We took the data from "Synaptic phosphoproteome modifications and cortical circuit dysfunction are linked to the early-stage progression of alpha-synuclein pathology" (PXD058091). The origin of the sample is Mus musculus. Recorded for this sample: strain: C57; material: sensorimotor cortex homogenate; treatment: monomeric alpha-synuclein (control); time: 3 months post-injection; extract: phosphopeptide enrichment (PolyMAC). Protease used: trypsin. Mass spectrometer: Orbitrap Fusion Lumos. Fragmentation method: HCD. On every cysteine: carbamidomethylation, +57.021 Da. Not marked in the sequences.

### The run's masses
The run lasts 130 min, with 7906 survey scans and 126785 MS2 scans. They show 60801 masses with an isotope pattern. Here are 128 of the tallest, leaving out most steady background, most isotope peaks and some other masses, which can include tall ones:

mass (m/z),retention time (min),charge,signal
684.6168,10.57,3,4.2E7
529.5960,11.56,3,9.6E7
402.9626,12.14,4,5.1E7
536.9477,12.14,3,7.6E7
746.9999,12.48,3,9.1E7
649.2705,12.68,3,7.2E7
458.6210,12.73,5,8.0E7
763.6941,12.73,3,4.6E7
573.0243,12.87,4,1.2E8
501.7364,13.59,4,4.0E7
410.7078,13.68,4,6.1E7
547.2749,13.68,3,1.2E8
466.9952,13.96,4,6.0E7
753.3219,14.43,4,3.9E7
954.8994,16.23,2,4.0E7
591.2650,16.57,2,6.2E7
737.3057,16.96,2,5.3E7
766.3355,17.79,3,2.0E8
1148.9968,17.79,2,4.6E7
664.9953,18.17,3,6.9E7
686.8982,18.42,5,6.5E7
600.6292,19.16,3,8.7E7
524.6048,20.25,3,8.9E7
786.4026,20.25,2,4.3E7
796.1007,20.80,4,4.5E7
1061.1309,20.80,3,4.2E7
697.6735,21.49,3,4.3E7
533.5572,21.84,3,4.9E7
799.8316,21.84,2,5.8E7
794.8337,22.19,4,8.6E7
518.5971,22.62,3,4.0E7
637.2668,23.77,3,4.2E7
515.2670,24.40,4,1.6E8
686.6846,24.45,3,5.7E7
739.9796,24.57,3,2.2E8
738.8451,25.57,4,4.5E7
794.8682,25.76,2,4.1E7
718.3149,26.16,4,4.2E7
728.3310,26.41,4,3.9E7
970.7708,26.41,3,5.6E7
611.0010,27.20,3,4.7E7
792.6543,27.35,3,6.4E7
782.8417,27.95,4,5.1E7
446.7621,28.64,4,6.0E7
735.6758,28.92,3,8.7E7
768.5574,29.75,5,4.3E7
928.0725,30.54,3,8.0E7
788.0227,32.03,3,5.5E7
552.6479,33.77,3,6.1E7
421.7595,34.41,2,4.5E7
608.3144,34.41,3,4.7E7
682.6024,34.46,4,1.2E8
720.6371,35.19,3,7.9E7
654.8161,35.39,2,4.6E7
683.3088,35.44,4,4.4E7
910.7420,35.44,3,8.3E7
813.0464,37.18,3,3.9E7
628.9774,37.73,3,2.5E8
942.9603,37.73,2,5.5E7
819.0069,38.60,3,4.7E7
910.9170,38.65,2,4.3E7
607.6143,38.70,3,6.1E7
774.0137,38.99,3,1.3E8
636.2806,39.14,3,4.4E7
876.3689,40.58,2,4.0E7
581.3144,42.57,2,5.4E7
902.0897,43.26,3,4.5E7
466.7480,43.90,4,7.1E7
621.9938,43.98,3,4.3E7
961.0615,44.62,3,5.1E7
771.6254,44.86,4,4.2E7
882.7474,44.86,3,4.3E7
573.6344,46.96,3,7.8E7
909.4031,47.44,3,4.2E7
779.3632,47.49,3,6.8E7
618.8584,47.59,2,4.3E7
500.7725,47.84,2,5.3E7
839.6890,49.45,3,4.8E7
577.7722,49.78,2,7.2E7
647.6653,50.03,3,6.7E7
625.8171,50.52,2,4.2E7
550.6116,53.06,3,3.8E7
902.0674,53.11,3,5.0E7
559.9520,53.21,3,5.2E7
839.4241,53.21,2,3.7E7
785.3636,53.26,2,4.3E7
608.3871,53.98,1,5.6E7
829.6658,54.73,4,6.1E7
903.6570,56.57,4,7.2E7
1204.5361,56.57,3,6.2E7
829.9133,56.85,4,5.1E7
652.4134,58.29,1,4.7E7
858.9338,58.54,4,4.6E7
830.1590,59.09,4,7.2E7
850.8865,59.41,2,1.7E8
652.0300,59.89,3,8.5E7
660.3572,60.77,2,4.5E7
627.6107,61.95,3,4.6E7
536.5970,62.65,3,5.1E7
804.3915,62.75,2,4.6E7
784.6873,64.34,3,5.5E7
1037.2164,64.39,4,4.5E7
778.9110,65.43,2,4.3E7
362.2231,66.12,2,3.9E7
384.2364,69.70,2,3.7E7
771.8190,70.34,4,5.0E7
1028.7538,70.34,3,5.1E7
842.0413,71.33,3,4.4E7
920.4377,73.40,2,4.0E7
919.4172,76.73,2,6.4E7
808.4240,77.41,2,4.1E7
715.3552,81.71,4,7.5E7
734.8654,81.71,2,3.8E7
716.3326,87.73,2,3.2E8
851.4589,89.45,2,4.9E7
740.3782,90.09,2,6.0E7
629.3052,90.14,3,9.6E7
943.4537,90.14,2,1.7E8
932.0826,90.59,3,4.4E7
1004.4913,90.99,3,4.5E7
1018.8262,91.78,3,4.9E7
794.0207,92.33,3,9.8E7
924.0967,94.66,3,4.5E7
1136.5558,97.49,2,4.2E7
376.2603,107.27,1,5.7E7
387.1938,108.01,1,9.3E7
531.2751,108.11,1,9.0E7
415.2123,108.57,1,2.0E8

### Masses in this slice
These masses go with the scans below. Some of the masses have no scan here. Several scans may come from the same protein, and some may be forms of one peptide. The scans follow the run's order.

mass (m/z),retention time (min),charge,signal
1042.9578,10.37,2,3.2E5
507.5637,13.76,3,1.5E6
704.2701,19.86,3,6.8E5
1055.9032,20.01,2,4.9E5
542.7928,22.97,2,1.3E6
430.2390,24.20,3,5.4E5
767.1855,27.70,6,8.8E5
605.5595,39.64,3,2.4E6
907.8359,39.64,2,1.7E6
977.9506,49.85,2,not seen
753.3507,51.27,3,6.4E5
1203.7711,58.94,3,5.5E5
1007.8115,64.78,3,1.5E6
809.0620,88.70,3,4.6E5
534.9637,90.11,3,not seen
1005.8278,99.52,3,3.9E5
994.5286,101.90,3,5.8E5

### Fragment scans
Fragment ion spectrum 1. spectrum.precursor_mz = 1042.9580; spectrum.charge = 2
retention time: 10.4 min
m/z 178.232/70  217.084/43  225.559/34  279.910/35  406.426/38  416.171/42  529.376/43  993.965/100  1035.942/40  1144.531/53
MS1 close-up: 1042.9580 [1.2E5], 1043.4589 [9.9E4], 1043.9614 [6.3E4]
Peak labels: {"1144.53": "y10", "217.08": "b2", "416.17": "b4", "993.97": "precursor-H3PO4^2"}
Suggested sequence: TDAQKTES[Phospho]PAEGKEQEEK, about even, 50%; or TDAQKT[Phospho]ESPAEGKEQEEK, less likely, 5%
From: Matrin-3 (Matr3, Q8K310), if the peptide is right

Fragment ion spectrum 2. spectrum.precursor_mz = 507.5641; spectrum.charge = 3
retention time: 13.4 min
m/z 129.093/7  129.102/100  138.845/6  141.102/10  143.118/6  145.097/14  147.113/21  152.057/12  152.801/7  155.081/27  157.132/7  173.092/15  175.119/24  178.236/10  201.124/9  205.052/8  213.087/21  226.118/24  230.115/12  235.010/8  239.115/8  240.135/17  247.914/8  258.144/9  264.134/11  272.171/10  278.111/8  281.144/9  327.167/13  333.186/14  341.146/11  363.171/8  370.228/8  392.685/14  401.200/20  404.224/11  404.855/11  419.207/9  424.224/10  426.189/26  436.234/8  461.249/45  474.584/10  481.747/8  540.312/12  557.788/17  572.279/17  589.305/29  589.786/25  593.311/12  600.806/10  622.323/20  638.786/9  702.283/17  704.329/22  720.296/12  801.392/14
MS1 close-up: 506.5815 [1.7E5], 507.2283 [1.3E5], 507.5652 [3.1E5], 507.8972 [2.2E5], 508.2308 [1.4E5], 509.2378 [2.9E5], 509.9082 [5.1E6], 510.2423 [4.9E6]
Peak labels: {"175.12": "y1", "333.19": "y3", "404.22": "y4", "461.25": "y5", "589.31": "y6", "704.33": "y7", "801.39": "y8", "401.20": "y8^2", "258.14": "b2", "720.30": "b6", "572.28": "y6-NH3", "392.69": "y8-NH3^2", "240.14": "b2-H2O", "327.17": "b3-H3PO4", "424.22": "b4-H3PO4", "622.32": "b6-H3PO4", "702.28": "b6-H2O", "230.12": "internal-AAS", "341.15": "internal-PDQ"}
Suggested sequence: KES[Phospho]PPTPDQGAASR, almost certain, 98%
From: Serine/threonine-protein kinase PAK 5 (Pak5, Q8C015)

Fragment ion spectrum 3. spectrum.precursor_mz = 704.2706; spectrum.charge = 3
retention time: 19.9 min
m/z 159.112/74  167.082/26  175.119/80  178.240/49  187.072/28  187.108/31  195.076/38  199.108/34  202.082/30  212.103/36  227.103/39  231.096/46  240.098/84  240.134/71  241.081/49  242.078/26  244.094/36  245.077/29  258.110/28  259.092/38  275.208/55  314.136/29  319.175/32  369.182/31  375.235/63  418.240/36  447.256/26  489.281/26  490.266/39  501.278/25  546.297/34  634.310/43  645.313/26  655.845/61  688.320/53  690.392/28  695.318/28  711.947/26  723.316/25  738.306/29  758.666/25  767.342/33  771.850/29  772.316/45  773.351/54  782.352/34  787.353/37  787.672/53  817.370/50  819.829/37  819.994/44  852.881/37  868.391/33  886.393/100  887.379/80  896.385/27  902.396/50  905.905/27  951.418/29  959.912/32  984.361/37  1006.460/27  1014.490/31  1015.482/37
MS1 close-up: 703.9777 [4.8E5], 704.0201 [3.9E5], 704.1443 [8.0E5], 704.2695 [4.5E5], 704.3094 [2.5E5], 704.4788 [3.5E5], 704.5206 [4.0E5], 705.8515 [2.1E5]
Peak labels: {"175.12": "y1", "319.18": "y3", "418.24": "y4", "489.28": "y5", "546.30": "y6", "187.11": "b2", "688.32": "b7", "902.40": "y10-H3PO4", "819.83": "y17-H3PO4^2", "159.11": "a2"}
Suggested sequence: SVSTPSEAGS[Phospho]QDS[Phospho]GDGAVGSR, less likely, 30%; or SVST[Phospho]PSEAGSQDS[Phospho]GDGAVGSR, less likely, 25%; or SVSTPS[Phospho]EAGSQDS[Phospho]GDGAVGSR, less likely, 25%; or SVS[Phospho]TPSEAGSQDS[Phospho]GDGAVGSR, less likely, 5%
From: Cytoplasmic dynein 1 intermediate chain 2 (Dync1i2, O88487)

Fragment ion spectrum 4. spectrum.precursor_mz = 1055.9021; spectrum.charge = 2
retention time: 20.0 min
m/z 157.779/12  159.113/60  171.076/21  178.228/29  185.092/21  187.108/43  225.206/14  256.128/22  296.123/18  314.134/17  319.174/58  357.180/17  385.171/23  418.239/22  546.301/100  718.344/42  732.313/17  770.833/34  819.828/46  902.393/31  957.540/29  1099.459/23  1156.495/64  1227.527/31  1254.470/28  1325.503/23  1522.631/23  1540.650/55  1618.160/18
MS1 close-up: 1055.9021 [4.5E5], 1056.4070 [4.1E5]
Peak labels: {"319.17": "y3", "418.24": "y4", "546.30": "y6", "718.34": "y8", "187.11": "b2", "902.39": "y10-H3PO4", "1254.47": "y13-H3PO4", "1325.50": "y14-H3PO4", "819.83": "y17-H3PO4^2", "256.13": "b3-H2O", "357.18": "b4-H2O", "159.11": "a2", "185.09": "internal-PS", "296.12": "internal-PSE-H2O", "314.13": "internal-PSE", "385.17": "internal-PSEA"}
Suggested sequence: SVSTPSEAGS[Phospho]QDS[Phospho]GDGAVGSR, highly likely, 90%
From: Cytoplasmic dynein 1 intermediate chain 2 (Dync1i2, O88487)

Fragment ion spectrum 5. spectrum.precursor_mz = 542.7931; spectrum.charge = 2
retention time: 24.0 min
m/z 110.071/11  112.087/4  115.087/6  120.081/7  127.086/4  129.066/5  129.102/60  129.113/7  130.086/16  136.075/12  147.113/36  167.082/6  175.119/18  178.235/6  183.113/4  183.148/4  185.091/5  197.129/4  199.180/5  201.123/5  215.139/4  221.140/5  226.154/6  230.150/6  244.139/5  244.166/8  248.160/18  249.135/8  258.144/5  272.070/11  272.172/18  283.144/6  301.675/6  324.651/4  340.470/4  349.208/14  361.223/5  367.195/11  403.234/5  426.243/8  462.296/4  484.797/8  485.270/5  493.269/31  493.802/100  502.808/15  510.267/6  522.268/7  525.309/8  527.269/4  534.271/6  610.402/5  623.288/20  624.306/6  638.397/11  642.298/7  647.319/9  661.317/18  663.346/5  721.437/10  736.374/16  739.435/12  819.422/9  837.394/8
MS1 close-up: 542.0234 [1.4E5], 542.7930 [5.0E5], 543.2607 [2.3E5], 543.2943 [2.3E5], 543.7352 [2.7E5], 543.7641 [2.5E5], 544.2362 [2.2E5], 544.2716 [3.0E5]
Peak labels: {"147.11": "y1", "248.16": "y2", "349.21": "y3", "462.30": "y4", "244.14": "b2", "623.29": "b5", "736.37": "b6", "129.10": "y1-H2O", "130.09": "y1-NH3", "230.15": "y2-H2O", "426.24": "b4-H3PO4", "525.31": "b5-H3PO4", "638.40": "b6-H3PO4", "739.44": "b7-H3PO4", "819.42": "b7-H2O", "129.11": "a1", "493.80": "precursor-H3PO4^2", "534.27": "precursor-NH3^2", "197.13": "internal-IT-H2O", "215.14": "internal-IT", "112.09": "immonium R-NH3"}
Suggested sequence: RSS[Phospho]LVITTK, highly likely, 85%; or RS[Phospho]SLVITTK, less likely, 15%
From: Voltage-gated potassium channel subunit beta-2 (Kcnab2, P62482) (or a close relative)

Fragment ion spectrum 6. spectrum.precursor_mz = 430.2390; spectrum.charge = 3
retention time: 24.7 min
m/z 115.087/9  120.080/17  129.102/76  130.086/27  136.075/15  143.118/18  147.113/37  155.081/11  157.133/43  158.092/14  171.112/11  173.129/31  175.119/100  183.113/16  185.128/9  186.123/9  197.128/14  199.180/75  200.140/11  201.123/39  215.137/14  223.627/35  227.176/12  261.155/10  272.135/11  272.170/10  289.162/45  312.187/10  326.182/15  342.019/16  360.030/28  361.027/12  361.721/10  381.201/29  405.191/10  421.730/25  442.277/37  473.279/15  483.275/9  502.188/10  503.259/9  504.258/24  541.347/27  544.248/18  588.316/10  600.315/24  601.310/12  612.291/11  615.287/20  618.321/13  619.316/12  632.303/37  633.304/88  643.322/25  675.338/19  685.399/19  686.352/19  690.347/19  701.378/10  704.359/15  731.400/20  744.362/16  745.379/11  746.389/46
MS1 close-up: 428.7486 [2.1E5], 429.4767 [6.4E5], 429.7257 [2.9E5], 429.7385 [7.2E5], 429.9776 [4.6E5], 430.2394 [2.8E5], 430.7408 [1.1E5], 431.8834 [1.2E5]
Peak labels: {"175.12": "y1", "272.17": "y2", "503.26": "y5", "675.34": "y7", "588.32": "y11^2", "261.16": "b2", "685.40": "b6", "158.09": "y1-NH3", "120.08": "immonium F"}
Suggested sequence: LFQPKATSSGPR, more likely than not, 75%
From: AADACL4 family member 2 (Aadacl4fm2, A2A752), if the peptide is right

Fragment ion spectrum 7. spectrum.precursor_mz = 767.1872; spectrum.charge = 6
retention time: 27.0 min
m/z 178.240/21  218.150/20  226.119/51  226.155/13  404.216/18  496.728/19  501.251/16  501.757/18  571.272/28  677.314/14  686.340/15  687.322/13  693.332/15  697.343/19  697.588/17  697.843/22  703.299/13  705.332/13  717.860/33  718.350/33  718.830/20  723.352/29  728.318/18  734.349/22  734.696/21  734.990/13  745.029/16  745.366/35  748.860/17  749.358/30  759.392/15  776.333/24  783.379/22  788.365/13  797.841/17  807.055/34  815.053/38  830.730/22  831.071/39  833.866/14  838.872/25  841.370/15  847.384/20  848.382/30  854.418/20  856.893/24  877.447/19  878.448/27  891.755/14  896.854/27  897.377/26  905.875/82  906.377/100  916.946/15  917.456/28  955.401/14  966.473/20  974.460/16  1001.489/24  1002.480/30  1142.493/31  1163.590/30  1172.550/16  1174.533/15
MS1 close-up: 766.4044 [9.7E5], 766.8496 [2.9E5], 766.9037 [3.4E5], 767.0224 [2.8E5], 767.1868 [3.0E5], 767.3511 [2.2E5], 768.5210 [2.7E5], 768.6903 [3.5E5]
Peak labels: -
Suggested sequence: not identified

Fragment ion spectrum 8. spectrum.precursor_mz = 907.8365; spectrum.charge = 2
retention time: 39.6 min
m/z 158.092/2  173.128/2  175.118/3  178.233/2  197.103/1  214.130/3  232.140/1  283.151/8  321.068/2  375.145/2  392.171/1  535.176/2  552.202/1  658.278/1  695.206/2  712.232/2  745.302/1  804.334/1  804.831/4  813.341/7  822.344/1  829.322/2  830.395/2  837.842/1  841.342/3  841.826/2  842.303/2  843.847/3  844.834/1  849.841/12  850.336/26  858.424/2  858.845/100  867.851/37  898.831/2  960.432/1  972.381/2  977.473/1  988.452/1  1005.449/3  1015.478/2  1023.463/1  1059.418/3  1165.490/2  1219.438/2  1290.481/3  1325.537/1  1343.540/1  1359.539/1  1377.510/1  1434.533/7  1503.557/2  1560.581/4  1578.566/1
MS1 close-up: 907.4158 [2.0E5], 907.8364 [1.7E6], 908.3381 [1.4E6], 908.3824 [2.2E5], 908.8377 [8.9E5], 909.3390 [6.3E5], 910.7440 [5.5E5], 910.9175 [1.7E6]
Peak labels: {"175.12": "y1", "232.14": "y2", "392.17": "y3", "552.20": "y4", "712.23": "y5", "972.38": "y7", "1059.42": "y8", "1219.44": "y9", "1290.48": "y10", "1377.51": "y11", "1434.53": "y12", "214.13": "b2", "158.09": "y1-NH3", "375.15": "y3-NH3", "535.18": "y4-NH3", "695.21": "y5-NH3", "1503.56": "y13-H3PO4", "1560.58": "y14-H3PO4", "197.10": "b2-NH3", "283.15": "b3-H3PO4", "658.28": "b7-H3PO4", "745.30": "b8-H3PO4", "1005.45": "b10-H3PO4", "1165.49": "b11-H3PO4", "858.85": "precursor-H3PO4^2", "898.83": "precursor-H2O^2", "321.07": "internal-CC"}
Suggested sequence: RGS[Phospho]GSACSLFCCCGR, almost certain, 99%
From: Mucolipin-1 (Mcoln1, Q99J21)

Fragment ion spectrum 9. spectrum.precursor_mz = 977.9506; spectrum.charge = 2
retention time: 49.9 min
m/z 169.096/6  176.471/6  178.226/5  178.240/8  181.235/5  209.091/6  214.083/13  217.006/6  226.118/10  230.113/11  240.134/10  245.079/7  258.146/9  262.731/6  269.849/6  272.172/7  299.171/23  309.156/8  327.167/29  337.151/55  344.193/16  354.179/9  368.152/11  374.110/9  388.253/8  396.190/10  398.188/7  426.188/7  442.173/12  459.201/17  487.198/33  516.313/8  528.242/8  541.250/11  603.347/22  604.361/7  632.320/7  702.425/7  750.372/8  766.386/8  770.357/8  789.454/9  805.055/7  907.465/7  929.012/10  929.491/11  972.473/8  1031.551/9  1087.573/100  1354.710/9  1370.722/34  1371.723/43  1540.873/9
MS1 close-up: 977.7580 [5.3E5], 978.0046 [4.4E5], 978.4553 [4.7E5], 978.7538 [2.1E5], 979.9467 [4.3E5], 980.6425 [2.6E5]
Peak labels: {"388.25": "y3", "516.31": "y4", "603.35": "y5", "702.43": "y6", "789.45": "y7", "1087.57": "y10", "1370.72": "y13", "258.15": "y2-NH3", "214.08": "b3-H3PO4", "327.17": "b4-H3PO4", "487.20": "b5-H3PO4", "770.36": "b8-H3PO4", "1371.72": "y13 isotope"}
Suggested sequence: S[Phospho]GSLCPSVPSNSVSQLQK, about even, 50%; or SGS[Phospho]LCPSVPSNSVSQLQK, about even, 45%
From: Villin-like protein (Vill, Q91YD6)

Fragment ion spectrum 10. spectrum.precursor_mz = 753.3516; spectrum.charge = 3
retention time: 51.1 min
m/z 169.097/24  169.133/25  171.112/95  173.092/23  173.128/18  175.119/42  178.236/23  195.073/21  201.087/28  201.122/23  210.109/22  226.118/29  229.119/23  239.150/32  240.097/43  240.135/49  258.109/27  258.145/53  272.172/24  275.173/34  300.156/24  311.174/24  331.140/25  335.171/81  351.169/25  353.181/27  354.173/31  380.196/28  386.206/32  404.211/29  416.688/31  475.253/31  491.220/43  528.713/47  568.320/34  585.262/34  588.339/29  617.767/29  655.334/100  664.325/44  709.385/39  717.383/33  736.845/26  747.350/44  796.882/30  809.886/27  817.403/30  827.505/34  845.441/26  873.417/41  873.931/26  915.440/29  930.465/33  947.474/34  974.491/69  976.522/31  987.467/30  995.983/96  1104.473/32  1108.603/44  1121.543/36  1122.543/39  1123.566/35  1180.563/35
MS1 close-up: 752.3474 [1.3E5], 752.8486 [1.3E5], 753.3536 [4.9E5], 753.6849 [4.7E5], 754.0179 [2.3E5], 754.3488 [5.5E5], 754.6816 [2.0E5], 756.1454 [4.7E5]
Peak labels: {"275.17": "y2", "404.21": "y3", "475.25": "y4", "588.34": "y5", "717.38": "y6", "845.44": "y7", "974.49": "y8", "1121.54": "y9", "258.15": "y2-NH3", "386.21": "y3-H2O", "873.42": "y14-NH3^2", "747.35": "precursor-H2O^3", "1122.54": "y9 isotope"}
Suggested sequence: QS[Phospho]SLQQQKEFEQELAEQK, about even, 45%; or QSS[Phospho]LQQQKEFEQELAEQK, about even, 45%
From: Nesprin-1 (Syne1, A0A1L1STC6)

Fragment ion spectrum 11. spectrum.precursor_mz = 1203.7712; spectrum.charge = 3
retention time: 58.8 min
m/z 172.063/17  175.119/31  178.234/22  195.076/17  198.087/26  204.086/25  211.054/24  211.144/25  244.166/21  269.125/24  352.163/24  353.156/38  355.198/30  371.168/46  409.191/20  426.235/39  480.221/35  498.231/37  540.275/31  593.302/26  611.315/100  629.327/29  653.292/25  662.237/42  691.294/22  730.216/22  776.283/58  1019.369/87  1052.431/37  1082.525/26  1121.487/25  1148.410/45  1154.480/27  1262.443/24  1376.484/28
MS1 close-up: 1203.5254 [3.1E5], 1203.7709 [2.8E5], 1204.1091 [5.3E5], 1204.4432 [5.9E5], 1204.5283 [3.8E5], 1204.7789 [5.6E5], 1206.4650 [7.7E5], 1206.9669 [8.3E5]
Peak labels: {"371.17": "y3", "662.24": "y5", "776.28": "y6", "1019.37": "y8", "1148.41": "y9", "629.33": "b8", "353.16": "y3-H2O", "198.09": "b3-H2O", "269.13": "b4-H2O", "498.23": "b7-H2O", "611.32": "b8-H2O", "211.14": "internal-IP"}
Suggested sequence: GASAATGIPLES[Phospho]DEDS[Phospho]NDNDNDLENENCMHTN, less likely, 25%; or GAS[Phospho]AATGIPLES[Phospho]DEDSNDNDNDLENENCMHTN, less likely, 10%; or GAS[Phospho]AATGIPLESDEDS[Phospho]NDNDNDLENENCMHTN, less likely, 10%; or GASAAT[Phospho]GIPLES[Phospho]DEDSNDNDNDLENENCMHTN, less likely, 5%
From: Ubiquitin carboxyl-terminal hydrolase 15 (Usp15, Q8R5H1), if the peptide is right

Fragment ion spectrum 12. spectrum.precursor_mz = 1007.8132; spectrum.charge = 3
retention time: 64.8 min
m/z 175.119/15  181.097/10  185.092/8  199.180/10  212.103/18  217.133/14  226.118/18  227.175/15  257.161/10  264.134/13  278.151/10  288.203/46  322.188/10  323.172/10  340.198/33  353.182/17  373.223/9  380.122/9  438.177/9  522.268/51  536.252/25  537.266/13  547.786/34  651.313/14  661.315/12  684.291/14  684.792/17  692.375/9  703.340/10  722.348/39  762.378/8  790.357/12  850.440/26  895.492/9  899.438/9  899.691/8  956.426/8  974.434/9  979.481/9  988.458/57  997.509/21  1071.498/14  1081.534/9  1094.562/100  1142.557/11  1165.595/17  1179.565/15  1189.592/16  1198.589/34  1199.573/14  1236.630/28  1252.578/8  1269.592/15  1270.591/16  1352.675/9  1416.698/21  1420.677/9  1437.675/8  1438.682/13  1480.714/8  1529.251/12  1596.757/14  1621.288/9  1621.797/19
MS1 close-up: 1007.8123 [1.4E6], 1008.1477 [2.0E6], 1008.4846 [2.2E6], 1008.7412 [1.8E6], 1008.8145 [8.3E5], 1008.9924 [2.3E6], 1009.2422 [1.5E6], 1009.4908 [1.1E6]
Peak labels: {"175.12": "y1", "288.20": "y2", "661.32": "y5", "790.36": "y6", "988.46": "y8", "684.29": "y11^2", "227.18": "b2", "1071.50": "y9-H3PO4", "536.25": "y9-H3PO4^2", "1269.59": "y11-H3PO4", "1437.68": "y13-H3PO4", "199.18": "a2", "353.18": "internal-SPAP", "380.12": "internal-PTT[Phospho]", "684.79": "y11^2 isotope", "1270.59": "y11-H3PO4 isotope", "1438.68": "y13-H3PO4 isotope"}
Suggested sequence: LLTPNPGYGTQVGTSPAPTT[Phospho]PTEEEDLR, highly likely, 90%
From: Mucolipin-1 (Mcoln1, Q99J21)

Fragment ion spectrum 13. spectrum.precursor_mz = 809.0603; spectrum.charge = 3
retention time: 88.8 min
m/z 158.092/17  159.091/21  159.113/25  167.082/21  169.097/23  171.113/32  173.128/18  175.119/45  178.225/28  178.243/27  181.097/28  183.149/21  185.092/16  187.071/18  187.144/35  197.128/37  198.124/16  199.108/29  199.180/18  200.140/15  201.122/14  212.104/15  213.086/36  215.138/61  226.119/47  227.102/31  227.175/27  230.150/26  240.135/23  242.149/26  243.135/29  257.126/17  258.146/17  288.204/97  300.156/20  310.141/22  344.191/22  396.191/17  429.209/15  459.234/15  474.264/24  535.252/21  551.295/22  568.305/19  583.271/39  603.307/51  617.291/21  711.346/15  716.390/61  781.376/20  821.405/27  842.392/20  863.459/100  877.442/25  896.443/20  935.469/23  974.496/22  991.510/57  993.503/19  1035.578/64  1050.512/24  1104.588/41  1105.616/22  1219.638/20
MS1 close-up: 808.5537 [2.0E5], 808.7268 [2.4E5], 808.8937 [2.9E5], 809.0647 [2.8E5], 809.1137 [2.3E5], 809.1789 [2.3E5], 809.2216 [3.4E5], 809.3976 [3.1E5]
Peak labels: {"175.12": "y1", "288.20": "y2", "474.26": "y4", "603.31": "y5", "716.39": "y6", "863.46": "y7", "991.51": "y8", "1104.59": "y9", "243.14": "b2", "781.38": "b13^2", "158.09": "y1-NH3", "974.50": "y8-NH3", "568.31": "b5-H2O", "215.14": "a2", "300.16": "internal-ADL", "344.19": "internal-TKN"}
Suggested sequence: ELTKNPET[Phospho]PTELQFIEADLR at M+1, more likely than not, 65%; or ELT[Phospho]KNPETPTELQFIEADLR at M+1, less likely, 15%; or ELT[Phospho]KN[Deamidated]PETPTELQFIEADLR, less likely, 5%; or ELTKNPETPT[Phospho]ELQFIEADLR at M+1, less likely, 5%
From: Nesprin-1 (Syne1, A0A1L1STC6)

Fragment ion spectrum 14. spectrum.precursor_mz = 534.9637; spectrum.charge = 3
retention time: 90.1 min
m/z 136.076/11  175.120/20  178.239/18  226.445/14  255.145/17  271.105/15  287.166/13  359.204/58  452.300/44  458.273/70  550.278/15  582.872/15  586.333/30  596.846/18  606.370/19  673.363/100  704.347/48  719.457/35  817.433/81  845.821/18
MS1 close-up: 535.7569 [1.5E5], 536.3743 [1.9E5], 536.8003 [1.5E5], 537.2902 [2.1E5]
Peak labels: {"175.12": "y1", "359.20": "y3", "458.27": "y4", "586.33": "y5", "673.36": "y6", "550.28": "b4", "704.35": "b6", "817.43": "b7", "255.15": "y2-NH3", "452.30": "b4-H3PO4", "606.37": "b6-H3PO4", "719.46": "b7-H3PO4"}
Suggested sequence: RLS[Phospho]LPGLLSQVSPR, almost certain, 99%
From: Alsin (Als2, Q920R0)

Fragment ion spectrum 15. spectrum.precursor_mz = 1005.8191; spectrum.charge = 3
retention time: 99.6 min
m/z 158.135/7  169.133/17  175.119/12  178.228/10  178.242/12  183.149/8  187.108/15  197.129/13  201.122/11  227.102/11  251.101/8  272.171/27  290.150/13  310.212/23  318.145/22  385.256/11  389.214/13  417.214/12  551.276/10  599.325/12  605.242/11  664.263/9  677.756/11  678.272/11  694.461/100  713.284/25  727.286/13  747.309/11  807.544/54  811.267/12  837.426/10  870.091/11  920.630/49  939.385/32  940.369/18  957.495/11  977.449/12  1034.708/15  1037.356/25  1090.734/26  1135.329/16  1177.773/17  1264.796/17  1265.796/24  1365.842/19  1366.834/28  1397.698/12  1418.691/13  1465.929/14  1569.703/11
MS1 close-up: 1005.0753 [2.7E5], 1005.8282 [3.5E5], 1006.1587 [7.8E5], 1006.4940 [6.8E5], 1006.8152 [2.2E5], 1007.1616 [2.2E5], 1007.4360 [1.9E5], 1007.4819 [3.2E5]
Peak labels: {"175.12": "y1", "272.17": "y2", "385.26": "y3", "694.46": "y6", "807.54": "y7", "920.63": "y8", "1090.73": "y10", "1177.77": "y11", "1264.80": "y12", "1365.84": "y13", "1135.33": "b9", "811.27": "b7-H3PO4", "1037.36": "b9-H3PO4", "677.76": "b12-H3PO4^2", "727.29": "b13-H3PO4^2", "169.13": "internal-PV-CO", "197.13": "internal-PV", "201.12": "internal-VT", "227.10": "internal-PE", "310.21": "internal-LPV", "318.15": "internal-PGY", "417.21": "internal-PGYV", "1265.80": "y12 isotope", "1366.83": "y13 isotope"}
Suggested sequence: SDSRS[Phospho]ES[Phospho]PEPGYVVTSSGLLLPVLLPR, less likely, 30%; or SDS[Phospho]RSES[Phospho]PEPGYVVTSSGLLLPVLLPR, less likely, 30%; or S[Phospho]DSRSES[Phospho]PEPGYVVTSSGLLLPVLLPR, less likely, 20%; or SDS[Phospho]RS[Phospho]ESPEPGYVVTSSGLLLPVLLPR, less likely, 5%
From: Alsin (Als2, Q920R0)

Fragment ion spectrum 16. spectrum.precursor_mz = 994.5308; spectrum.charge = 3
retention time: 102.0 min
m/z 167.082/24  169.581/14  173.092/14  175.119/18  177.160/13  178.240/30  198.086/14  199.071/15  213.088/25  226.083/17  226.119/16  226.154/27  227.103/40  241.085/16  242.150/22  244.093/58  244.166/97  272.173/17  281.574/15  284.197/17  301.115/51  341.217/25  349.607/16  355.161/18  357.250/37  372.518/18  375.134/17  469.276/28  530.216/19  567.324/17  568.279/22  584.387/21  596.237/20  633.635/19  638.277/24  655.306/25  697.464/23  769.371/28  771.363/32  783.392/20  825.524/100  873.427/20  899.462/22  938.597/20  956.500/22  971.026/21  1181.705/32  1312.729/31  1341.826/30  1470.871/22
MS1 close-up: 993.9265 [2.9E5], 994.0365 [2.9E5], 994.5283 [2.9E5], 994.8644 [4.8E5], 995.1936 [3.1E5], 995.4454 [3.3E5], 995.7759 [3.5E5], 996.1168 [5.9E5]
Peak labels: {"244.17": "y2", "357.25": "y3", "584.39": "y5", "697.46": "y6", "825.52": "y8", "938.60": "y9", "1181.71": "y11", "1312.73": "y12", "244.09": "b2", "301.12": "b3", "956.50": "b10", "226.15": "y2-H2O", "226.08": "b2-H2O", "655.31": "b7-H2O", "769.37": "b8-NH3", "242.15": "internal-QL", "284.20": "internal-LLG", "341.22": "internal-IQV", "375.13": "internal-MEN"}
Suggested sequence: NEGVSSVLLGASNAEQLMENIGAIQVLPK, highly likely, 90%
From: Voltage-gated potassium channel subunit beta-2 (Kcnab2, P62482)

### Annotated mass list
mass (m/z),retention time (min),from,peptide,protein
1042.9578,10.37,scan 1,TDAQKTES[Phospho]PAEGKEQEEK (uncertain),"Matr3, if the peptide is right"
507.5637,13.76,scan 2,KES[Phospho]PPTPDQGAASR,Pak5
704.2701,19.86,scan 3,SVSTPSEAGS[Phospho]QDS[Phospho]GDGAVGSR (site uncertain),Dync1i2
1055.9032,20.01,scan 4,SVSTPSEAGS[Phospho]QDS[Phospho]GDGAVGSR,Dync1i2
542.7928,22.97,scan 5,RSS[Phospho]LVITTK (site uncertain),Kcnab2 (or a close relative)
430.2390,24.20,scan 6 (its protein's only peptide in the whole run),LFQPKATSSGPR (uncertain),"Aadacl4fm2, if the peptide is right (rests on one peptide)"
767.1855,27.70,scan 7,not assigned,-
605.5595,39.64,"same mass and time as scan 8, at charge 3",RGS[Phospho]GSACSLFCCCGR,Mcoln1
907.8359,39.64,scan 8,RGS[Phospho]GSACSLFCCCGR,Mcoln1
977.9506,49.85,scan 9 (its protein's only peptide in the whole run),S[Phospho]GSLCPSVPSNSVSQLQK (site uncertain),Vill (rests on one peptide)
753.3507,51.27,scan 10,QS[Phospho]SLQQQKEFEQELAEQK (site uncertain),Syne1
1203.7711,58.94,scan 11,GASAATGIPLES[Phospho]DEDS[Phospho]NDNDNDLENENCMHTN (only a guess),"Usp15, if the peptide is right"
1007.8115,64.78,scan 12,LLTPNPGYGTQVGTSPAPTT[Phospho]PTEEEDLR,Mcoln1
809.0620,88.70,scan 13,ELTKNPET[Phospho]PTELQFIEADLR at M+1 (modification uncertain),Syne1
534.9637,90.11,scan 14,RLS[Phospho]LPGLLSQVSPR,Als2
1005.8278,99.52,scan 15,SDSRS[Phospho]ES[Phospho]PEPGYVVTSSGLLLPVLLPR (site uncertain),Als2
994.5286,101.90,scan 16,NEGVSSVLLGASNAEQLMENIGAIQVLPK,Kcnab2

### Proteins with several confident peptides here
- Scans 5 and 16: 2 peptides of Voltage-gated potassium channel subunit beta-2 (Kcnab2, P62482). These scans cover residues 110-118 and 314-342 of its 367 residues. 1 of the peptides could also come from a close relative.
- Scans 8 and 12: 2 peptides of Mucolipin-1 (Mcoln1, Q99J21). These scans cover residues 15-42 and 555-569 of its 580 residues.
- Scans 10 and 13: 2 peptides of Nesprin-1 (Syne1, A0A1L1STC6). These scans cover residues 2251-2270 and 6216-6233 of its 8799 residues.
- Scans 14 and 15: 2 peptides of Alsin (Als2, Q920R0). These scans cover residues 475-488 and 1452-1478 of its 1651 residues.